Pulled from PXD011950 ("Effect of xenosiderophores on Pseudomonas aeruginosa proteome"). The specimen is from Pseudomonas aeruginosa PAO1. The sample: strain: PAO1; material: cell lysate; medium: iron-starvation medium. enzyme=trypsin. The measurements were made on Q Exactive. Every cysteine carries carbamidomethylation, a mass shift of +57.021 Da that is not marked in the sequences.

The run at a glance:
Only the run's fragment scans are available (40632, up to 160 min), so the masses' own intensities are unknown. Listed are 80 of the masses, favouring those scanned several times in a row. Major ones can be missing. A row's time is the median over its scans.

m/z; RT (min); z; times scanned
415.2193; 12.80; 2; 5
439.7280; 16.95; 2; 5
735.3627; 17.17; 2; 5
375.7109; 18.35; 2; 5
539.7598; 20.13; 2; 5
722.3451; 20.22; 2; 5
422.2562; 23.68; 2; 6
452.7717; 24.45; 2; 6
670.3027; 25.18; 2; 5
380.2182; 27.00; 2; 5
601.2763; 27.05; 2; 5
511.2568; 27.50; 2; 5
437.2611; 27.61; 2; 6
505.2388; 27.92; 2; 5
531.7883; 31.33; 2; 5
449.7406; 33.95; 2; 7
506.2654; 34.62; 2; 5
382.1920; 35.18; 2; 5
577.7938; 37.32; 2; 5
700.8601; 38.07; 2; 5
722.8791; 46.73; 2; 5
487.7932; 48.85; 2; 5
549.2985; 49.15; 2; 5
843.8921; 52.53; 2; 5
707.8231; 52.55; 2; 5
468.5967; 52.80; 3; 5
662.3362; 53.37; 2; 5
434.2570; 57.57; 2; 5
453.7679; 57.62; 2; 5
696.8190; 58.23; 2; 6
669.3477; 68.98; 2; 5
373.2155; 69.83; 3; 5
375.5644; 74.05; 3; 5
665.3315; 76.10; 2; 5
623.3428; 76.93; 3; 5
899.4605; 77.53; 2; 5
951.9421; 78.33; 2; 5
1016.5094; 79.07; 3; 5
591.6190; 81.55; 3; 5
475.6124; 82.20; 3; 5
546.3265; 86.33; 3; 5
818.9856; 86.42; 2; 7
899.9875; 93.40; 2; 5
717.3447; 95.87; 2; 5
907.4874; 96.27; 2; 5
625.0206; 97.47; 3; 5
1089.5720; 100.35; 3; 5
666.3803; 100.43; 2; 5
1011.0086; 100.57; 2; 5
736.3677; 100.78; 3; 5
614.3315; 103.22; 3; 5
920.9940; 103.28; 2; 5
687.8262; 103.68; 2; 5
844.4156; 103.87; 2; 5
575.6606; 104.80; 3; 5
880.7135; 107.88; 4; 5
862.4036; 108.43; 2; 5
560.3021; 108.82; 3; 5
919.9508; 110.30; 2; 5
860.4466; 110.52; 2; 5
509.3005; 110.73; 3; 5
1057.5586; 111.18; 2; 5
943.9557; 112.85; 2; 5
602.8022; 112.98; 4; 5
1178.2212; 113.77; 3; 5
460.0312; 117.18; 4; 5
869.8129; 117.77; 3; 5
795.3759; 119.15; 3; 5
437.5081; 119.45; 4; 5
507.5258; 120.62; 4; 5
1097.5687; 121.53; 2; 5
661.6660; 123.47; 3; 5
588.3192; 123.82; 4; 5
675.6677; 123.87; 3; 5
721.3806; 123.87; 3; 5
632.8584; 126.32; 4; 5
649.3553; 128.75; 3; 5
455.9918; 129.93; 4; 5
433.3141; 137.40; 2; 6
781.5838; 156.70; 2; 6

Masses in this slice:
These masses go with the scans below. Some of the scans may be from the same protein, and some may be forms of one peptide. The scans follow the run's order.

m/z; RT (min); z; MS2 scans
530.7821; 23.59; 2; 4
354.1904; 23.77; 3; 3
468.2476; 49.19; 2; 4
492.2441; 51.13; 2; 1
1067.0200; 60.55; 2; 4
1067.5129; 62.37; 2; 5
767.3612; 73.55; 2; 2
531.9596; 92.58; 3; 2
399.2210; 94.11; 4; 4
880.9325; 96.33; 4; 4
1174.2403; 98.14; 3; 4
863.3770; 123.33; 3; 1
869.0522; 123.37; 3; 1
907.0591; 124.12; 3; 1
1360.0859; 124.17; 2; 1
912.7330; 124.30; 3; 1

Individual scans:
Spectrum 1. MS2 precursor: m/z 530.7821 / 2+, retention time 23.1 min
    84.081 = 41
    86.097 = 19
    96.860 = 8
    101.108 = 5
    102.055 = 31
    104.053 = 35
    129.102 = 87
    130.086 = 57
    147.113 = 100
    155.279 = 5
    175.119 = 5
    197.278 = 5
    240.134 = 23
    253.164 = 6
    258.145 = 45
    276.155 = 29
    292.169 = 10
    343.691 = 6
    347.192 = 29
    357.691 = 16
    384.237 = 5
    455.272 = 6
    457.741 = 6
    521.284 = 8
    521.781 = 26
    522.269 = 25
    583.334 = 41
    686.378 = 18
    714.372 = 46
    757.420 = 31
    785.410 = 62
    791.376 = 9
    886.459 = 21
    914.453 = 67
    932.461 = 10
Assigned peaks: 147.113 is y_1 | 129.102 is y_1-H2O | 914.453 is b_8 | 785.410 is b_7 | 130.086 is y_1-NH3 | 714.372 is b_6 | 258.145 is y_2-H2O | 84.081 is immonium K-NH3 | 583.334 is b_5 | 104.053 is immonium M | 102.055 is immonium E | 347.192 is y_3 | 276.155 is y_2 | 521.781 is precursor-H2O^2+ | 522.269 is precursor-NH3^2+ | 886.459 is a_8 | 86.097 is immonium L/I | 686.378 is a_6 | 357.691 is b_6^2+ | 292.169 is b_5^2+ | 791.376 is y_7 | 253.164 is b_2-NH3 | 455.272 is b_4 | 101.108 is immonium K | 384.237 is b_3
Ranking:
- IRNAQMAEK (very strong, 99%)
Source protein: Small ribosomal subunit protein uS8 (rpsH, Q9HWE9)

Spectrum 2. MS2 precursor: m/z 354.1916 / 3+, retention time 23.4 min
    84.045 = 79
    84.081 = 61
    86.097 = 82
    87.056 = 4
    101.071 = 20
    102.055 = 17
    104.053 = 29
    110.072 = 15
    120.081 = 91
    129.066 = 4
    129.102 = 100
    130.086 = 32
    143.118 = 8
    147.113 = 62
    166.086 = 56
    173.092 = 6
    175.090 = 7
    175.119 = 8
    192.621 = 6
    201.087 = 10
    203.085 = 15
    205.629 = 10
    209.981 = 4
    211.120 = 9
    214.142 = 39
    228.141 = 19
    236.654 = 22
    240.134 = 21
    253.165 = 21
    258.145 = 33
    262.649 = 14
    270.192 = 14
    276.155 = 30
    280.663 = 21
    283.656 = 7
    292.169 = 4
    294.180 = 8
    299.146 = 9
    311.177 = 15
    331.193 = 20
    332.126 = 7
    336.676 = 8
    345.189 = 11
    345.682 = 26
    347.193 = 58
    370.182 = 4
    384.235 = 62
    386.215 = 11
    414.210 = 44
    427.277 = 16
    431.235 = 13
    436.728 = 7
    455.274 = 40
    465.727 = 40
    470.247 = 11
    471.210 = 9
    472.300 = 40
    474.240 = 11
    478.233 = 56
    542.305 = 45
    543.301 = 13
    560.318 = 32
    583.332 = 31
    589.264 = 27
Same neutral mass as scan 1, in a different charge state and at about the same time. The peaks in common include scan 1's b_3, b_4, b_5, b_5^2+, y_1, y_2 and y_3.
Assigned peaks: 129.102 is y_1-H2O | 86.097 is immonium L/I | 84.045 is immonium E-H2O | 147.113 is y_1 | 384.235 is b_3 | 84.081 is immonium K-NH3 | 347.193 is y_3 | 478.233 is y_4 | 455.274 is b_4 | 465.727 is y_8-NH3^2+ | 258.145 is y_2-H2O | 130.086 is y_1-NH3 | 583.332 is b_5 | 276.155 is y_2 | 104.053 is immonium M | 589.264 is y_5-NH3 | 253.165 is b_2-NH3 | 101.071 is immonium Q | 228.141 is b_4^2+ | 102.055 is immonium E | 427.277 is a_4 | 203.085 is int(MA) | 270.192 is b_2 | 470.247 is int(RNAQ) | 474.240 is y_8^2+ | 201.087 is int(AE) | 175.090 is int(MA-CO) | 283.656 is b_5-NH3^2+ | 332.126 is int(MAE) | 173.092 is int(AE-CO) | 192.621 is b_3^2+ | 87.056 is immonium N | 292.169 is b_5^2+
Ranking:
- IRNAQMAEK (very strong, 99%)
Source protein: Small ribosomal subunit protein uS8 (rpsH, Q9HWE9)

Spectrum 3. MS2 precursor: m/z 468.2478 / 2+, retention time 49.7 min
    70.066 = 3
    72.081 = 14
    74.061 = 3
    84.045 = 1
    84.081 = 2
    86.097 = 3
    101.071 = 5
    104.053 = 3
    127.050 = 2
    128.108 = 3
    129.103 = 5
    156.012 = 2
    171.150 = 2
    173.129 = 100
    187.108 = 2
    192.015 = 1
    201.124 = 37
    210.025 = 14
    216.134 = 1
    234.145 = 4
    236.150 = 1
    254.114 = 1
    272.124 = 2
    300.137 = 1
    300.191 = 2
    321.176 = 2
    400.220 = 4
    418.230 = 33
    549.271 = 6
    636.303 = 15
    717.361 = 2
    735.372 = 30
Assigned peaks: 173.129 is a_2 | 201.124 is b_2 | 418.230 is y_4 | 735.372 is y_7 | 636.303 is y_6 | 72.081 is immonium V | 549.271 is y_5 | 129.103 is y_1-H2O | 234.145 is y_2 | 400.220 is y_4-H2O | 74.061 is a_1 | 104.053 is immonium M | 70.066 is immonium P | 321.176 is y_3 | 300.191 is b_3 | 187.108 is int(VS) | 717.361 is y_7-H2O | 84.081 is immonium K-NH3 | 272.124 is int(PSS) | 216.134 is y_2-H2O | 254.114 is int(PSS-H2O)
Ranking:
- TVVSMPSSK (very strong, 99%)
Source protein: Small ribosomal subunit protein uS8 (rpsH, Q9HWE9)

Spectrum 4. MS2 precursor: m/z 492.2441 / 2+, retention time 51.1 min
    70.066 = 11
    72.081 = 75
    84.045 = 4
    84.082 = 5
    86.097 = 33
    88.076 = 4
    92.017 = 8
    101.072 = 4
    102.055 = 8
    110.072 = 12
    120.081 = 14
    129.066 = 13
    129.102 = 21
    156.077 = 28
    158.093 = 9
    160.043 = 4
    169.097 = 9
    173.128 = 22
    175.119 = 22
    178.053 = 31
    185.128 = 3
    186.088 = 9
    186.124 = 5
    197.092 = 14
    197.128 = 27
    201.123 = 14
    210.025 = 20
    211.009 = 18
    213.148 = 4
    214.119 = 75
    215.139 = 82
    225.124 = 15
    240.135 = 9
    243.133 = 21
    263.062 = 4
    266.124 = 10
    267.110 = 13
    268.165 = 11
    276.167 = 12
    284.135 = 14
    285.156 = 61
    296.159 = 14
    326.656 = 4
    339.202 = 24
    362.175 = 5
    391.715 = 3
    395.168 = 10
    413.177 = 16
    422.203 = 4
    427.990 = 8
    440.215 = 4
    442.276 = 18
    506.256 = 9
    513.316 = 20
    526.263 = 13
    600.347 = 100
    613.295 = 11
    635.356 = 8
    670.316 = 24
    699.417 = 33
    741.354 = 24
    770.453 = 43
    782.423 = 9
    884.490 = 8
Assigned peaks: 215.139 is a_2 | 86.097 is immonium L/I | 156.077 is y_1 | 670.316 is y_6 | 741.354 is y_7 | 243.133 is b_2 | 413.177 is y_3 | 225.124 is b_2-H2O | 284.135 is y_2 | 296.159 is b_3-H2O | 267.110 is y_2-NH3 | 526.263 is y_4 | 110.072 is immonium H | 613.295 is y_5 | 266.124 is y_2-H2O | 395.168 is y_3-H2O | 102.055 is a_1 | 362.175 is y_7-H2O^2+ | 101.072 is immonium Q | 440.215 is b_5-H2O | 84.045 is immonium E-H2O | 326.656 is y_6-H2O^2+
Ranking:
- ELAGSLEQH (very strong, 99%)
Source protein: 2-dehydro-3-deoxy-phosphogluconate aldolase (PA3131, Q9HZ93)
Probable second peptide in the scan: VNAVSAGPIR, 2+, precursor 492.29. Ions: 175.119 is y_1 | 214.119 is b_2 | 285.156 is b_3 | 442.276 is y_4 | 513.316 is y_5 | 600.347 is y_6 | 699.417 is y_7 | 770.453 is y_8 | 884.490 is y_9

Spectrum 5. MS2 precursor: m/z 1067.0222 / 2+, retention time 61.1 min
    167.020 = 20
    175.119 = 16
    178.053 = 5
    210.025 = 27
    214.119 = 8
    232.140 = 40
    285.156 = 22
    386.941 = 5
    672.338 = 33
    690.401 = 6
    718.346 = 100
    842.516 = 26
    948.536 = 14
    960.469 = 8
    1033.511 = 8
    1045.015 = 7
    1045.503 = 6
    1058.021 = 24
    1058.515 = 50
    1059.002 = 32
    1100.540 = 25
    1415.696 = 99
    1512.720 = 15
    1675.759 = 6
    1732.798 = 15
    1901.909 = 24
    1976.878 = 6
Assigned peaks: 718.346 is y_7 | 1415.696 is b_14 | 1058.515 is precursor-NH3^2+ | 232.140 is y_2 | 672.338 is y_13^2+ | 1100.540 is y_11 | 1058.021 is precursor-H2O^2+ | 1901.909 is b_19 | 285.156 is b_3 | 175.119 is y_1 | 1512.720 is b_15-NH3 | 1732.798 is y_17-NH3 | 214.119 is b_2 | 960.469 is y_19^2+ | 1033.511 is b_10 | 1675.759 is y_16-NH3
Ranking:
- VNAVGYGESRPVADNATAEGR (strong, 90%)
Source protein: Outer membrane porin F (oprF, P13794)

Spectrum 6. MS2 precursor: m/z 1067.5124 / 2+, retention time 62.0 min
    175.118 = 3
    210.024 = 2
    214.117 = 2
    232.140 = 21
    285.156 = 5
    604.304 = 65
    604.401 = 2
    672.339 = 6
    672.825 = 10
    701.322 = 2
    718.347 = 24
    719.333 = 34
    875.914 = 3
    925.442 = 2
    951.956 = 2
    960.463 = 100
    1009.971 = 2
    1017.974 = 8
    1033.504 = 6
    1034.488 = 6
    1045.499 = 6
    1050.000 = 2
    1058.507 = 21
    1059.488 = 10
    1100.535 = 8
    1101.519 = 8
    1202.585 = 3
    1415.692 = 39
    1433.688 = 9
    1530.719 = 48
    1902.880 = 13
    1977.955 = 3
Compared with scan 5, this peptide measures about 0.98 Da heavier. The peaks in common include that scan's b_2, b_3, b_10, b_14, y_1 and y_2. Shifted by that mass, divided by the ion's charge: scan 5's b_19 to 1902.880, y_7 to 719.333, y_11 to 1101.519, y_13^2+ to 672.825.
Assigned peaks: 604.304 is b_6 | 1530.719 is b_15 | 1415.692 is b_14 | 719.333 is y_7 | 1058.507 is precursor-H2O^2+ | 232.140 is y_2 | 1902.880 is b_19 | 672.825 is y_13^2+ | 1017.974 is y_20^2+ | 1101.519 is y_11 | 1033.504 is b_10 | 285.156 is b_3 | 175.118 is y_1 | 875.914 is y_17^2+ | 951.956 is b_19^2+ | 701.322 is y_7-H2O | 214.117 is b_2 | 925.442 is y_18^2+
Ranking:
- VNAVGYGESRPVADN[Deamidated]ATAEGR (very strong, 98%)
Source protein: Outer membrane porin F (oprF, P13794)

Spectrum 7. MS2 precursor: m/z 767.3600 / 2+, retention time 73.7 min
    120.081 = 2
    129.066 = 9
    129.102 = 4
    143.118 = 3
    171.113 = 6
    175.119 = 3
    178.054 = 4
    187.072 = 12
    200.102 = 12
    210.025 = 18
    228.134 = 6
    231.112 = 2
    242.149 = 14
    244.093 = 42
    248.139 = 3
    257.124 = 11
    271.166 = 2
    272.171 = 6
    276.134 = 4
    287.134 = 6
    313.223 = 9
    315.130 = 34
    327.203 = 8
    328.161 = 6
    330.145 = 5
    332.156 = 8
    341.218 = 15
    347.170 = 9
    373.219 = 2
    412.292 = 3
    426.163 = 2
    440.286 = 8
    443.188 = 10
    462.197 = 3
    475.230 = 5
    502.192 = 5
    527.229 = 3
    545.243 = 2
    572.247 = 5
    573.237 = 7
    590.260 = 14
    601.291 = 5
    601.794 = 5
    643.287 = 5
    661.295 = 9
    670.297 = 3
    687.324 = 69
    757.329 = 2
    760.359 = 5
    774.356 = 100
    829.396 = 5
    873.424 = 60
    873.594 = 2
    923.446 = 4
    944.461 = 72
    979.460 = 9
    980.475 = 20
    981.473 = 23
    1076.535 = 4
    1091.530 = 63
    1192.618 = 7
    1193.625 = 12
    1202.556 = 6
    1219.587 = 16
Assigned peaks: 774.356 is y_7 | 687.324 is y_6 | 1091.530 is y_10 | 873.424 is y_8 | 244.093 is b_3 | 315.130 is b_4 | 1219.587 is y_11 | 590.260 is b_6 | 200.102 is int(AQ) | 187.072 is b_2 | 257.124 is int(GAQ) | 443.188 is b_5 | 347.170 is int(AQF) | 661.295 is b_7 | 129.066 is int(AG) | 272.171 is y_2 | 328.161 is int(AGAQ) | 171.113 is int(AV) | 1202.556 is y_11-NH3 | 287.134 is a_4 | 601.794 is y_11-H2O^2+ isotope | 601.291 is y_11-H2O^2+ | 572.247 is b_6-H2O | 643.287 is b_7-H2O | 760.359 is b_8 | 276.134 is int(QF) | 143.118 is int(AV-CO) | 175.119 is y_1 | 248.139 is int(QF-CO) | 670.297 is y_6-NH3 | 373.219 is y_3 | 120.081 is immonium F | 757.329 is y_7-NH3 | 426.163 is b_5-NH3
Ranking:
- DAGAQFAVSPGCTPR (very strong, 99%)
Source protein: 2-dehydro-3-deoxy-phosphogluconate aldolase (PA3131, Q9HZ93)

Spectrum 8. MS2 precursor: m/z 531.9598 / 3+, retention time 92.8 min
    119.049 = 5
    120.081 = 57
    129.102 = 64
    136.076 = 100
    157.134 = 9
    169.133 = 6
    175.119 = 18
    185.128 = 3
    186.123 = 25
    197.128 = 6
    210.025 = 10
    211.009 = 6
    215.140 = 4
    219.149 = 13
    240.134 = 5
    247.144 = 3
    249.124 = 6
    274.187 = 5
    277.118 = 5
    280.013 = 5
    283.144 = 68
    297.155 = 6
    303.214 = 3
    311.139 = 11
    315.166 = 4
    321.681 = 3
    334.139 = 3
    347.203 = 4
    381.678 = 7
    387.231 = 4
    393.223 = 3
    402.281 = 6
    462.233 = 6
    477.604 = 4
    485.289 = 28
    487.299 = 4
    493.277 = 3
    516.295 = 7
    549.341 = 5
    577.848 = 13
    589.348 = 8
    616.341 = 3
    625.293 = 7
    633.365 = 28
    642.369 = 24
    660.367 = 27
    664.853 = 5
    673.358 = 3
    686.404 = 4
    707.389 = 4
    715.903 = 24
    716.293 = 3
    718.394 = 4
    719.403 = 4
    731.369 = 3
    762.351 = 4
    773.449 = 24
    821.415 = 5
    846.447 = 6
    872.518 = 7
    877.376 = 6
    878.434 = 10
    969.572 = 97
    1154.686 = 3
Assigned peaks: 136.076 is immonium Y | 969.572 is y_8 | 283.144 is a_2 | 120.081 is immonium F | 485.289 is y_8^2+ | 633.365 is y_11-H2O^2+ | 660.367 is y_5 | 186.123 is int(GK) | 773.449 is y_6 | 642.369 is y_11^2+ | 715.903 is y_12^2+ | 175.119 is y_1 | 577.848 is y_10^2+ | 311.139 is b_2 | 625.293 is b_5 | 872.518 is y_7 | 169.133 is int(PV-CO) | 402.281 is y_3 | 462.233 is int(FEGK) | 297.155 is int(EGK-H2O) | 197.128 is int(PV) | 249.124 is int(FE-CO) | 821.415 is b_7 | 549.341 is y_9^2+ | 277.118 is int(FE) | 315.166 is int(EGK) | 477.604 is y_12^3+ | 387.231 is y_6^2+ | 707.389 is y_12-NH3^2+ | 321.681 is y_5-H2O^2+ | 334.139 is int(FEG) | 303.214 is y_2 | 1154.686 is y_10
Ranking:
- YFEGKPVIEEVKR (very strong, 99%)
Source protein: Small ribosomal subunit protein uS8 (rpsH, Q9HWE9)

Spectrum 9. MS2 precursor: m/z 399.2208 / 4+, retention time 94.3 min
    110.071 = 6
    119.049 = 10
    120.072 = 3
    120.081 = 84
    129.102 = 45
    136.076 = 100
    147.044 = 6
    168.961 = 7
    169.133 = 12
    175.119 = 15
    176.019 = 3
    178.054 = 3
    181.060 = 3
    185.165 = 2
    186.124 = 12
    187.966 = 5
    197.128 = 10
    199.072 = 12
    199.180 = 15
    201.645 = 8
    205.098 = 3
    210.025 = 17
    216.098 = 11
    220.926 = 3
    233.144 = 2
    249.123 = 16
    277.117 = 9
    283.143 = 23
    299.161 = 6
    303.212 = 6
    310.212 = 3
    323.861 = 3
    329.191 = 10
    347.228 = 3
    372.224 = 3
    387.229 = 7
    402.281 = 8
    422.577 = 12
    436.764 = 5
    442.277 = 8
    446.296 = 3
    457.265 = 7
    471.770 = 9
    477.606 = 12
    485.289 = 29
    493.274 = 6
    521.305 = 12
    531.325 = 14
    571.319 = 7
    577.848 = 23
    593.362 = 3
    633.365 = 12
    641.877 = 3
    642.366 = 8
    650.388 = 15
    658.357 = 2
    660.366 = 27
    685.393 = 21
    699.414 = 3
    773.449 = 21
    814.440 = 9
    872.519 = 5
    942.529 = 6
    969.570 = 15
The same neutral mass as scan 8, at another charge, but 2 min later. The peaks in common include that scan's y_6, y_6^2+, y_7, y_8, y_8^2+, y_10^2+, y_11^2+ and y_12^3+.
Assigned peaks: 136.076 is immonium Y | 120.081 is immonium F | 485.289 is y_8^2+ | 660.366 is y_5 | 577.848 is y_10^2+ | 283.143 is a_2 | 773.449 is y_6 | 249.123 is int(FE-CO) | 175.119 is y_1 | 969.570 is y_8 | 531.325 is y_4 | 477.606 is y_12^3+ | 186.124 is int(GK) | 169.133 is int(PV-CO) | 633.365 is y_11-H2O^2+ | 197.128 is int(PV) | 277.117 is int(FE) | 201.645 is y_3^2+ | 642.366 is y_11^2+ | 402.281 is y_3 | 387.229 is y_6^2+ | 303.212 is y_2 | 872.519 is y_7 | 436.764 is y_7^2+ | 323.861 is y_8^3+ | 310.212 is int(PVI)
Ranking:
- YFEGKPVIEEVKR (very strong, 99%)
Source protein: Small ribosomal subunit protein uS8 (rpsH, Q9HWE9)
Probable second peptide in the scan: IISQLVKDKELGPR, 4+, precursor 399.74. Ions: 329.191 is y_3 | 442.277 is y_4 | 571.319 is y_5 | 699.414 is y_6 | 814.440 is y_7 | 942.529 is y_8

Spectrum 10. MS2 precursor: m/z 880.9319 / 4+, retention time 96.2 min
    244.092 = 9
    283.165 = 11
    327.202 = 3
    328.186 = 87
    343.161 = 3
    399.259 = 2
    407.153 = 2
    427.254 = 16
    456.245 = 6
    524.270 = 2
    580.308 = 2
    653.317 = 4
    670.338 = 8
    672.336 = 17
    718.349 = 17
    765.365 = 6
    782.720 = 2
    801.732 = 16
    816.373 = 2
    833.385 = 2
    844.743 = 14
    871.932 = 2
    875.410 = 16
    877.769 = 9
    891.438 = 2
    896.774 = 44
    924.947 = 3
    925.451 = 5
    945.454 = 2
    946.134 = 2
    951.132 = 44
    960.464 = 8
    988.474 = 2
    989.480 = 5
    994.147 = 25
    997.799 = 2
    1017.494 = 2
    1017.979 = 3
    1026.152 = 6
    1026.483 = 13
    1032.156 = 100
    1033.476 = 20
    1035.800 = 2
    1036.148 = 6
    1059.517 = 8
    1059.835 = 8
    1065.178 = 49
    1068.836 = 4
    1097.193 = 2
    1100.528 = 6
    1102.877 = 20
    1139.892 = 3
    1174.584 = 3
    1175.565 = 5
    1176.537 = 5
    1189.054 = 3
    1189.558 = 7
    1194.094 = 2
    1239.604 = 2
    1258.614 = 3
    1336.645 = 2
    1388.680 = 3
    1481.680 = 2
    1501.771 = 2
Relative to scan 5, the neutral mass is about 1387.67 Da heavier. The peaks in common include that scan's y_7, y_11, y_13^2+ and y_19^2+.
Assigned peaks: 1032.156 is y_30^3+ | 328.186 is b_3 | 1065.178 is y_31^3+ | 896.774 is b_26^3+ | 951.132 is y_28^3+ | 994.147 is y_29^3+ | 1102.877 is y_32^3+ | 718.349 is y_7 | 672.336 is y_13^2+ | 801.732 is y_24^3+ | 427.254 is b_4 | 875.410 is y_17^2+ | 844.743 is y_25^3+ | 877.769 is y_26^3+ | 244.092 is int(NE) | 670.338 is b_6 | 960.464 is y_19^2+ | 1100.528 is y_11 | 456.245 is int(LVNE) | 765.365 is y_15^2+ | 1175.565 is b_11 | 989.480 is b_9 | 925.451 is y_18^2+ isotope | 653.317 is b_6-NH3 | 327.202 is int(LVN) | 924.947 is y_18^2+ | 1388.680 is b_13 | 343.161 is int(VNE) | 1017.494 is y_20^2+ | 407.153 is int(NEY) | 816.373 is b_7-NH3 | 399.259 is a_4 | 833.385 is y_8 | 1481.680 is y_29-H2O^2+ | 1239.604 is y_12-NH3 | 1097.193 is b_32^3+ | 782.720 is y_23^3+ | 524.270 is b_5-NH3
Ranking:
- DVLVNEYGVEGGRVNAVGYGESRPVADNATAEGR (very strong, 99%)
Source protein: Outer membrane porin F (oprF, P13794)

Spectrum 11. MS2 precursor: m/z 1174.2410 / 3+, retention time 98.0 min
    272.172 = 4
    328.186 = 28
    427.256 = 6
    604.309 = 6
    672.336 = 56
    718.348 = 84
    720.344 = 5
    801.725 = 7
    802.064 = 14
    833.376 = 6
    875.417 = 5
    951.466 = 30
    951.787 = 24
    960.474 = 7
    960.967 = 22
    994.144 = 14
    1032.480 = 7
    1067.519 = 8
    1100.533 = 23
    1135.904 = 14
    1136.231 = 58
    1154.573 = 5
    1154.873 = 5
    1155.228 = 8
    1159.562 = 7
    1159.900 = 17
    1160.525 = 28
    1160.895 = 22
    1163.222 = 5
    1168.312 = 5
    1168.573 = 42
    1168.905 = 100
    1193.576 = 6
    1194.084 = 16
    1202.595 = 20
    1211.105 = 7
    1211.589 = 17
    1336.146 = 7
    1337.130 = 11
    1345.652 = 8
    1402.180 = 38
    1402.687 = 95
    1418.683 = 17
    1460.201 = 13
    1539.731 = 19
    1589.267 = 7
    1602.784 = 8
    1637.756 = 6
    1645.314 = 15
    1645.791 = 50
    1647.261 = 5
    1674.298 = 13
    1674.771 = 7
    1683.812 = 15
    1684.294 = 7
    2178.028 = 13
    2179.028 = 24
Same neutral mass as scan 10, in a different charge state, but 2 min later. Shared peaks include that scan's b_3, b_4, y_7, y_8, y_11, y_13^2+, y_17^2+ and y_19^2+.
Assigned peaks: 1168.905 is precursor-NH3^3+ isotope | 1402.687 is b_27^2+ isotope | 718.348 is y_7 | 672.336 is y_13^2+ | 1168.573 is precursor-NH3^3+ | 1402.180 is b_27^2+ | 951.466 is y_19-H2O^2+ | 328.186 is b_3 | 2179.028 is b_21 isotope | 1100.533 is y_11 | 1202.595 is b_23-NH3^2+ | 1194.084 is y_24-NH3^2+ isotope | 1645.314 is b_32^2+ | 1135.904 is y_33^3+ | 2178.028 is b_21 | 1674.771 is y_16-H2O | 960.474 is y_19^2+ | 1211.105 is b_23^2+ | 1336.146 is b_26-NH3^2+ | 1193.576 is y_24-NH3^2+ | 427.256 is b_4 | 604.309 is y_6 | 833.376 is y_8 | 875.417 is y_17^2+
Ranking:
- DVLVNEYGVEGGRVNAVGYGESRPVADNATAEGR (strong, 90%)
Source protein: Outer membrane porin F (oprF, P13794)

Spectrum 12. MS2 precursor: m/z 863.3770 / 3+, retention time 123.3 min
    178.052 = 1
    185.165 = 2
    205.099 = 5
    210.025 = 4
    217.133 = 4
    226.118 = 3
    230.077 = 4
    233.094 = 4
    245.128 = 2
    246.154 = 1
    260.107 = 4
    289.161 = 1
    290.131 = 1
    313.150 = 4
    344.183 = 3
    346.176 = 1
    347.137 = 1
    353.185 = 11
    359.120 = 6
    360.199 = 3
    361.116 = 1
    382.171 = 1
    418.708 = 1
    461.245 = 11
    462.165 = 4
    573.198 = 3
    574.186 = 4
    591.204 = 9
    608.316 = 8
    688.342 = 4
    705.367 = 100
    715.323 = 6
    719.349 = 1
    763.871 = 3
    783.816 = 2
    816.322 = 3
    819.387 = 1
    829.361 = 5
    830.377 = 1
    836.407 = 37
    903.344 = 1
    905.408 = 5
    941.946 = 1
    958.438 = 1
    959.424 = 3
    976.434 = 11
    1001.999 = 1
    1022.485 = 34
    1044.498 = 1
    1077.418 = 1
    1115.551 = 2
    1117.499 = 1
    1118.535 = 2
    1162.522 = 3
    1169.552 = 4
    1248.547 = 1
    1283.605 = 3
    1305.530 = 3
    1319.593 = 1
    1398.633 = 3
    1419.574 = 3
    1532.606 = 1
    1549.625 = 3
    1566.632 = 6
Assigned peaks: 705.367 is y_6 | 836.407 is y_7 | 1022.485 is y_8 | 461.245 is y_4 | 353.185 is y_6^2+ | 591.204 is b_5 | 608.316 is y_5 | 1566.632 is b_14 | 359.120 is int(NDE) | 205.099 is a_2 | 233.094 is b_2 | 1169.552 is y_9 | 217.133 is int(PF-CO) | 574.186 is b_5-NH3 | 230.077 is int(ND) | 313.150 is int(PQS) | 462.165 is b_4 | 688.342 is y_6-NH3 | 226.118 is int(PQ) | 360.199 is y_3 | 573.198 is b_5-H2O | 1419.574 is b_13 | 1283.605 is y_10 | 1549.625 is b_14-NH3 | 1398.633 is y_11 | 344.183 is y_6-H2O^2+ | 816.322 is b_7 | 1305.530 is b_12 | 245.128 is int(PF) | 903.344 is b_8 | 418.708 is y_7^2+ | 819.387 is y_7-NH3 | 289.161 is y_2 | 346.176 is int(PFT) | 1077.418 is b_10 | 347.137 is b_3 | 361.116 is int(MND)
Ranking:
- TMNDEPQSSSLDNFWMPFTANR (very strong, 99%)
Source protein: Probable pyridoxal-dependent aminotransferase (PA5313, Q9HTP1)

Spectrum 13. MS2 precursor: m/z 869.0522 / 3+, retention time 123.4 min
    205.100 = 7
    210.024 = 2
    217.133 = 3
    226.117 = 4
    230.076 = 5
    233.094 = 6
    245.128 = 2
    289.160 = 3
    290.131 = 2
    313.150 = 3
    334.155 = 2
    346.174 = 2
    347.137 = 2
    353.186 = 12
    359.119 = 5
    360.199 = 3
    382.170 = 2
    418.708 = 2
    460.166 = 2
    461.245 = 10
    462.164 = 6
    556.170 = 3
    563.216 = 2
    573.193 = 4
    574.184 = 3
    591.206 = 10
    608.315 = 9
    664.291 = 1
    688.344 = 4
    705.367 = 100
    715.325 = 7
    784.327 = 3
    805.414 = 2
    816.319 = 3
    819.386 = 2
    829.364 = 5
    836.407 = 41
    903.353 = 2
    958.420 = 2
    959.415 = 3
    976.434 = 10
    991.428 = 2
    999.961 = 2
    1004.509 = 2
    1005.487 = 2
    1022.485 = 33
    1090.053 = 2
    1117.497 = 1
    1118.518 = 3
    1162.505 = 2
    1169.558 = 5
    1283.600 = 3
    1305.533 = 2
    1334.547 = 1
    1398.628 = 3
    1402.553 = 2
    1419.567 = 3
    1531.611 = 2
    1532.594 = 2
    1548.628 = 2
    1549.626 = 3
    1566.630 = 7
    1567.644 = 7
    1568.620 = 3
Assigned peaks: 705.367 is y_6 | 836.407 is y_7 | 1022.485 is y_8 | 353.186 is y_6^2+ | 591.206 is b_5 | 461.245 is y_4 | 608.315 is y_5 | 205.100 is a_2 | 462.164 is b_4 | 233.094 is b_2 | 359.119 is int(NDE) | 230.076 is int(ND) | 1169.558 is y_9 | 688.344 is y_6-NH3 | 573.193 is b_5-H2O | 1398.628 is y_11 | 360.199 is y_3 | 574.184 is b_5-NH3 | 217.133 is int(PF-CO) | 1283.600 is y_10 | 289.160 is y_2 | 245.128 is int(PF) | 418.708 is y_7^2+ | 563.216 is a_5 | 819.386 is y_7-NH3 | 346.174 is int(PFT) | 334.155 is int(FW) | 347.137 is b_3
Ranking:
- TMNDEP[Oxidation]QSSSLDNFWMPFTANR via the M+1 peak (moderate, 70%)
- TMNDEPQSSSLDNFW[Oxidation]MPFTANR via the M+1 peak (very weak, 20%)
These differ only in where the modification sits.
Source protein: Probable pyridoxal-dependent aminotransferase (PA5313, Q9HTP1)

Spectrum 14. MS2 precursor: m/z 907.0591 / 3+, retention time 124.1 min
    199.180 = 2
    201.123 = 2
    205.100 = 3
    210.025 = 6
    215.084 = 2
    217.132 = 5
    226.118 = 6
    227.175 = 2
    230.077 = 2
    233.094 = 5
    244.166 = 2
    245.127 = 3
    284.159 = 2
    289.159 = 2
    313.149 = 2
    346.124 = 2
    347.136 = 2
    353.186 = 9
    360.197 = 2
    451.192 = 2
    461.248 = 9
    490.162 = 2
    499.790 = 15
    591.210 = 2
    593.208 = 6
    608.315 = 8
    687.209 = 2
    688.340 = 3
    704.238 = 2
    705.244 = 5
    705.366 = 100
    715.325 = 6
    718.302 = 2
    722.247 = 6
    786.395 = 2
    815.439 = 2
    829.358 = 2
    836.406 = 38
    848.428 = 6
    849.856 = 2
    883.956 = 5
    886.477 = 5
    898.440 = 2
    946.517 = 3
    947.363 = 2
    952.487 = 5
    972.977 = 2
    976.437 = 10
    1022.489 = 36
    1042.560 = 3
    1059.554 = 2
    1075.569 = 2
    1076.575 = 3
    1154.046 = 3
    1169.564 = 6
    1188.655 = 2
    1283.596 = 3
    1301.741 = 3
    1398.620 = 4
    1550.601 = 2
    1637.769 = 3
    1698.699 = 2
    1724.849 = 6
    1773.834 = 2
Relative to scan 12, the neutral mass is about 131.05 Da heavier. Recurring here: scan 12's y_5, y_6, y_6^2+, y_7, y_8, y_9, y_10 and y_11. Shifted by that mass: scan 12's b_4 to 593.208 (b_5 here), b_5 to 722.247 (b_6 here), b_7 to 947.363 (b_8 here), b_13 to 1550.601 (b_14 here).
Assigned peaks: 705.366 is y_6 | 836.406 is y_7 | 1022.489 is y_8 | 461.248 is y_4 | 353.186 is y_6^2+ | 608.315 is y_5 | 593.208 is b_5 | 1169.564 is y_9 | 226.118 is int(PQ) | 722.247 is b_6 | 233.094 is b_2 | 217.132 is int(PF-CO) | 1398.620 is y_11 | 1283.596 is y_10 | 688.340 is y_6-NH3 | 205.100 is a_2 | 245.127 is int(PF) | 201.123 is int(SL) | 360.197 is y_3 | 947.363 is b_8 | 346.124 is b_3-H2O | 289.159 is y_2 | 490.162 is int(MNDE) | 1550.601 is b_14 | 230.077 is int(ND) | 215.084 is b_2-H2O | 704.238 is b_6-H2O | 347.136 is int(TMN) | 313.149 is int(PQS)
Ranking:
- MTMNDEPQSSSLDNFWMPFTANR (very strong, 99%)
Source protein: Probable pyridoxal-dependent aminotransferase (PA5313, Q9HTP1)

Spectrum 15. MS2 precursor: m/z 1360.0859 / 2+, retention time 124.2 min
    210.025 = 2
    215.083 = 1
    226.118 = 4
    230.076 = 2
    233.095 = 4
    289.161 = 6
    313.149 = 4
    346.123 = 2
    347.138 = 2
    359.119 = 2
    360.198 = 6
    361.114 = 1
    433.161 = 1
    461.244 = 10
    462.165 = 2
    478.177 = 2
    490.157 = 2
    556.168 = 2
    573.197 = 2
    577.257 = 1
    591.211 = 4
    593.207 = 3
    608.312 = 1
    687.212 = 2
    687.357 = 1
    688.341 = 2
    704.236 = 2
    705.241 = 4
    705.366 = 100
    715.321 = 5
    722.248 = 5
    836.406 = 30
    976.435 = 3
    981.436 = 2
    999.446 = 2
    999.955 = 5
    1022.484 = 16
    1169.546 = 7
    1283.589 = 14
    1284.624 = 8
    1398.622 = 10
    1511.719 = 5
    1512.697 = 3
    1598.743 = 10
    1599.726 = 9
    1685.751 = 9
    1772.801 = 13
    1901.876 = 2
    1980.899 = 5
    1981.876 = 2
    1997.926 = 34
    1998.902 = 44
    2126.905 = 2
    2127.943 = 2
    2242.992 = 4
Same neutral mass as scan 14, at another charge and at about the same time. The peaks in common include that scan's y_4, y_5, y_6, y_7, y_8, y_9, y_10 and y_11.
Assigned peaks: 705.366 is y_6 | 1997.926 is y_17 | 836.406 is y_7 | 1022.484 is y_8 | 1283.589 is y_10 | 1772.801 is y_15 | 1398.622 is y_11 | 1598.743 is y_13 | 461.244 is y_4 | 1685.751 is y_14 | 1169.546 is y_9 | 360.198 is y_3 | 289.161 is y_2 | 1511.719 is y_12 | 1980.899 is y_17-NH3 | 722.248 is b_6 | 233.095 is b_2 | 226.118 is int(PQ) | 313.149 is int(PQS) | 593.207 is b_5 | 704.236 is b_6-H2O | 688.341 is y_6-NH3 | 359.119 is int(NDE) | 490.157 is int(MNDE) | 346.123 is b_3-H2O | 347.138 is int(TMN) | 462.165 is int(TMND) | 478.177 is b_4 | 230.076 is int(ND) | 361.114 is int(MND) | 215.083 is b_2-H2O | 608.312 is y_5 | 687.357 is y_6-H2O
Ranking:
- MTMNDEPQSSSLDNFWMPFTANR (very strong, 99%)
Source protein: Probable pyridoxal-dependent aminotransferase (PA5313, Q9HTP1)

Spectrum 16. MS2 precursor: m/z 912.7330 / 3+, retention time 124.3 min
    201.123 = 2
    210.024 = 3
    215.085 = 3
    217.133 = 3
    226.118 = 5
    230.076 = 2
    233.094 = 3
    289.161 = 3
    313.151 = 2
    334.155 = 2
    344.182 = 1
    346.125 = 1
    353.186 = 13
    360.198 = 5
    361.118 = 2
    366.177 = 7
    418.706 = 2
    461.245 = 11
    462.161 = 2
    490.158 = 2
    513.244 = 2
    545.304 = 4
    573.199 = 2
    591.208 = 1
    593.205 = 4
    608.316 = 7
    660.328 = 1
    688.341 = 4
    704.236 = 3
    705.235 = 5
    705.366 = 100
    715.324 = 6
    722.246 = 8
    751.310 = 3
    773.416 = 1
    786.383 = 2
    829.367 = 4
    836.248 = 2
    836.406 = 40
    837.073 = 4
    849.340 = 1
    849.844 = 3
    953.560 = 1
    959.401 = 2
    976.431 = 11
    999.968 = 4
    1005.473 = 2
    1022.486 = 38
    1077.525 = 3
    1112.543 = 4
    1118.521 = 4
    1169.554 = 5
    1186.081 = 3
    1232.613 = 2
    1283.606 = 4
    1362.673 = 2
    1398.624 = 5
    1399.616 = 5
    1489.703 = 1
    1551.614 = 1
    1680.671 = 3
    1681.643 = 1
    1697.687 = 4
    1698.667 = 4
Assigned peaks: 705.366 is y_6 | 836.406 is y_7 | 1022.486 is y_8 | 353.186 is y_6^2+ | 461.245 is y_4 | 722.246 is b_6 | 608.316 is y_5 | 705.235 is b_6-H2O isotope | 1399.616 is y_11 isotope | 360.198 is y_3 | 1169.554 is y_9 | 1398.624 is y_11 | 1283.606 is y_10 | 688.341 is y_6-NH3 | 593.205 is b_5 | 233.094 is b_2 | 215.085 is b_2-H2O | 704.236 is b_6-H2O | 289.161 is y_2 | 201.123 is int(SL) | 361.118 is int(MND) | 490.158 is int(MNDE) | 230.076 is int(ND) | 462.161 is int(TMND) | 334.155 is int(FW) | 418.706 is y_7^2+ | 344.182 is y_6-H2O^2+ | 346.125 is b_3-H2O
Ranking:
- MTMNDEP[Oxidation]QSSSLDNFWMPFTANR via the M+1 peak (strong, 90%)
Source protein: Probable pyridoxal-dependent aminotransferase (PA5313, Q9HTP1)

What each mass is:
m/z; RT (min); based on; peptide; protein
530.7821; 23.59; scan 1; IRNAQMAEK; rpsH
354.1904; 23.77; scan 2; IRNAQMAEK; rpsH
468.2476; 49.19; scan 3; TVVSMPSSK; rpsH
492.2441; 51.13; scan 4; ELAGSLEQH; 2-dehydro-3-deoxy-phosphogluconate aldolase (Q9HZ93)
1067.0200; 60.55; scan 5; VNAVGYGESRPVADNATAEGR; oprF
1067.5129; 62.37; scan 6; VNAVGYGESRPVADN[Deamidated]ATAEGR; oprF
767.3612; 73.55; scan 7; DAGAQFAVSPGCTPR; 2-dehydro-3-deoxy-phosphogluconate aldolase (Q9HZ93)
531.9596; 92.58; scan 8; YFEGKPVIEEVKR; rpsH
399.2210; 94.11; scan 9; YFEGKPVIEEVKR; rpsH
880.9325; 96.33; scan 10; DVLVNEYGVEGGRVNAVGYGESRPVADNATAEGR; oprF
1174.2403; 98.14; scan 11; DVLVNEYGVEGGRVNAVGYGESRPVADNATAEGR; oprF
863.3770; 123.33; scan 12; TMNDEPQSSSLDNFWMPFTANR; Probable pyridoxal-dependent aminotransferase (Q9HTP1)
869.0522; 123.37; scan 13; TMNDEP[Oxidation]QSSSLDNFWMPFTANR via the M+1 peak (site uncertain); Probable pyridoxal-dependent aminotransferase (Q9HTP1)
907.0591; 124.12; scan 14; MTMNDEPQSSSLDNFWMPFTANR; Probable pyridoxal-dependent aminotransferase (Q9HTP1)
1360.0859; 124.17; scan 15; MTMNDEPQSSSLDNFWMPFTANR; Probable pyridoxal-dependent aminotransferase (Q9HTP1)
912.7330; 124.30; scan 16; MTMNDEP[Oxidation]QSSSLDNFWMPFTANR via the M+1 peak; Probable pyridoxal-dependent aminotransferase (Q9HTP1)

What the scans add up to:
- Scans 1, 2, 3, 8 and 9: 3 peptides of Small ribosomal subunit protein uS8 (rpsH, Q9HWE9). These scans cover residues 14-31 and 65-77 of its 130 residues.
- Scans 4 and 7: 2 peptides of 2-dehydro-3-deoxy-phosphogluconate aldolase (PA3131, Q9HZ93). These scans cover residues 83-97 and 207-215 of its 215 residues.
- Scans 5, 6, 10 and 11: 2 peptides of Outer membrane porin F (oprF, P13794). These scans cover residues 302-335 of its 350 residues.
- Scans 12, 13, 14, 15 and 16: 2 peptides of Probable pyridoxal-dependent aminotransferase (PA5313, Q9HTP1). These scans cover residues 1-23 of its 444 residues.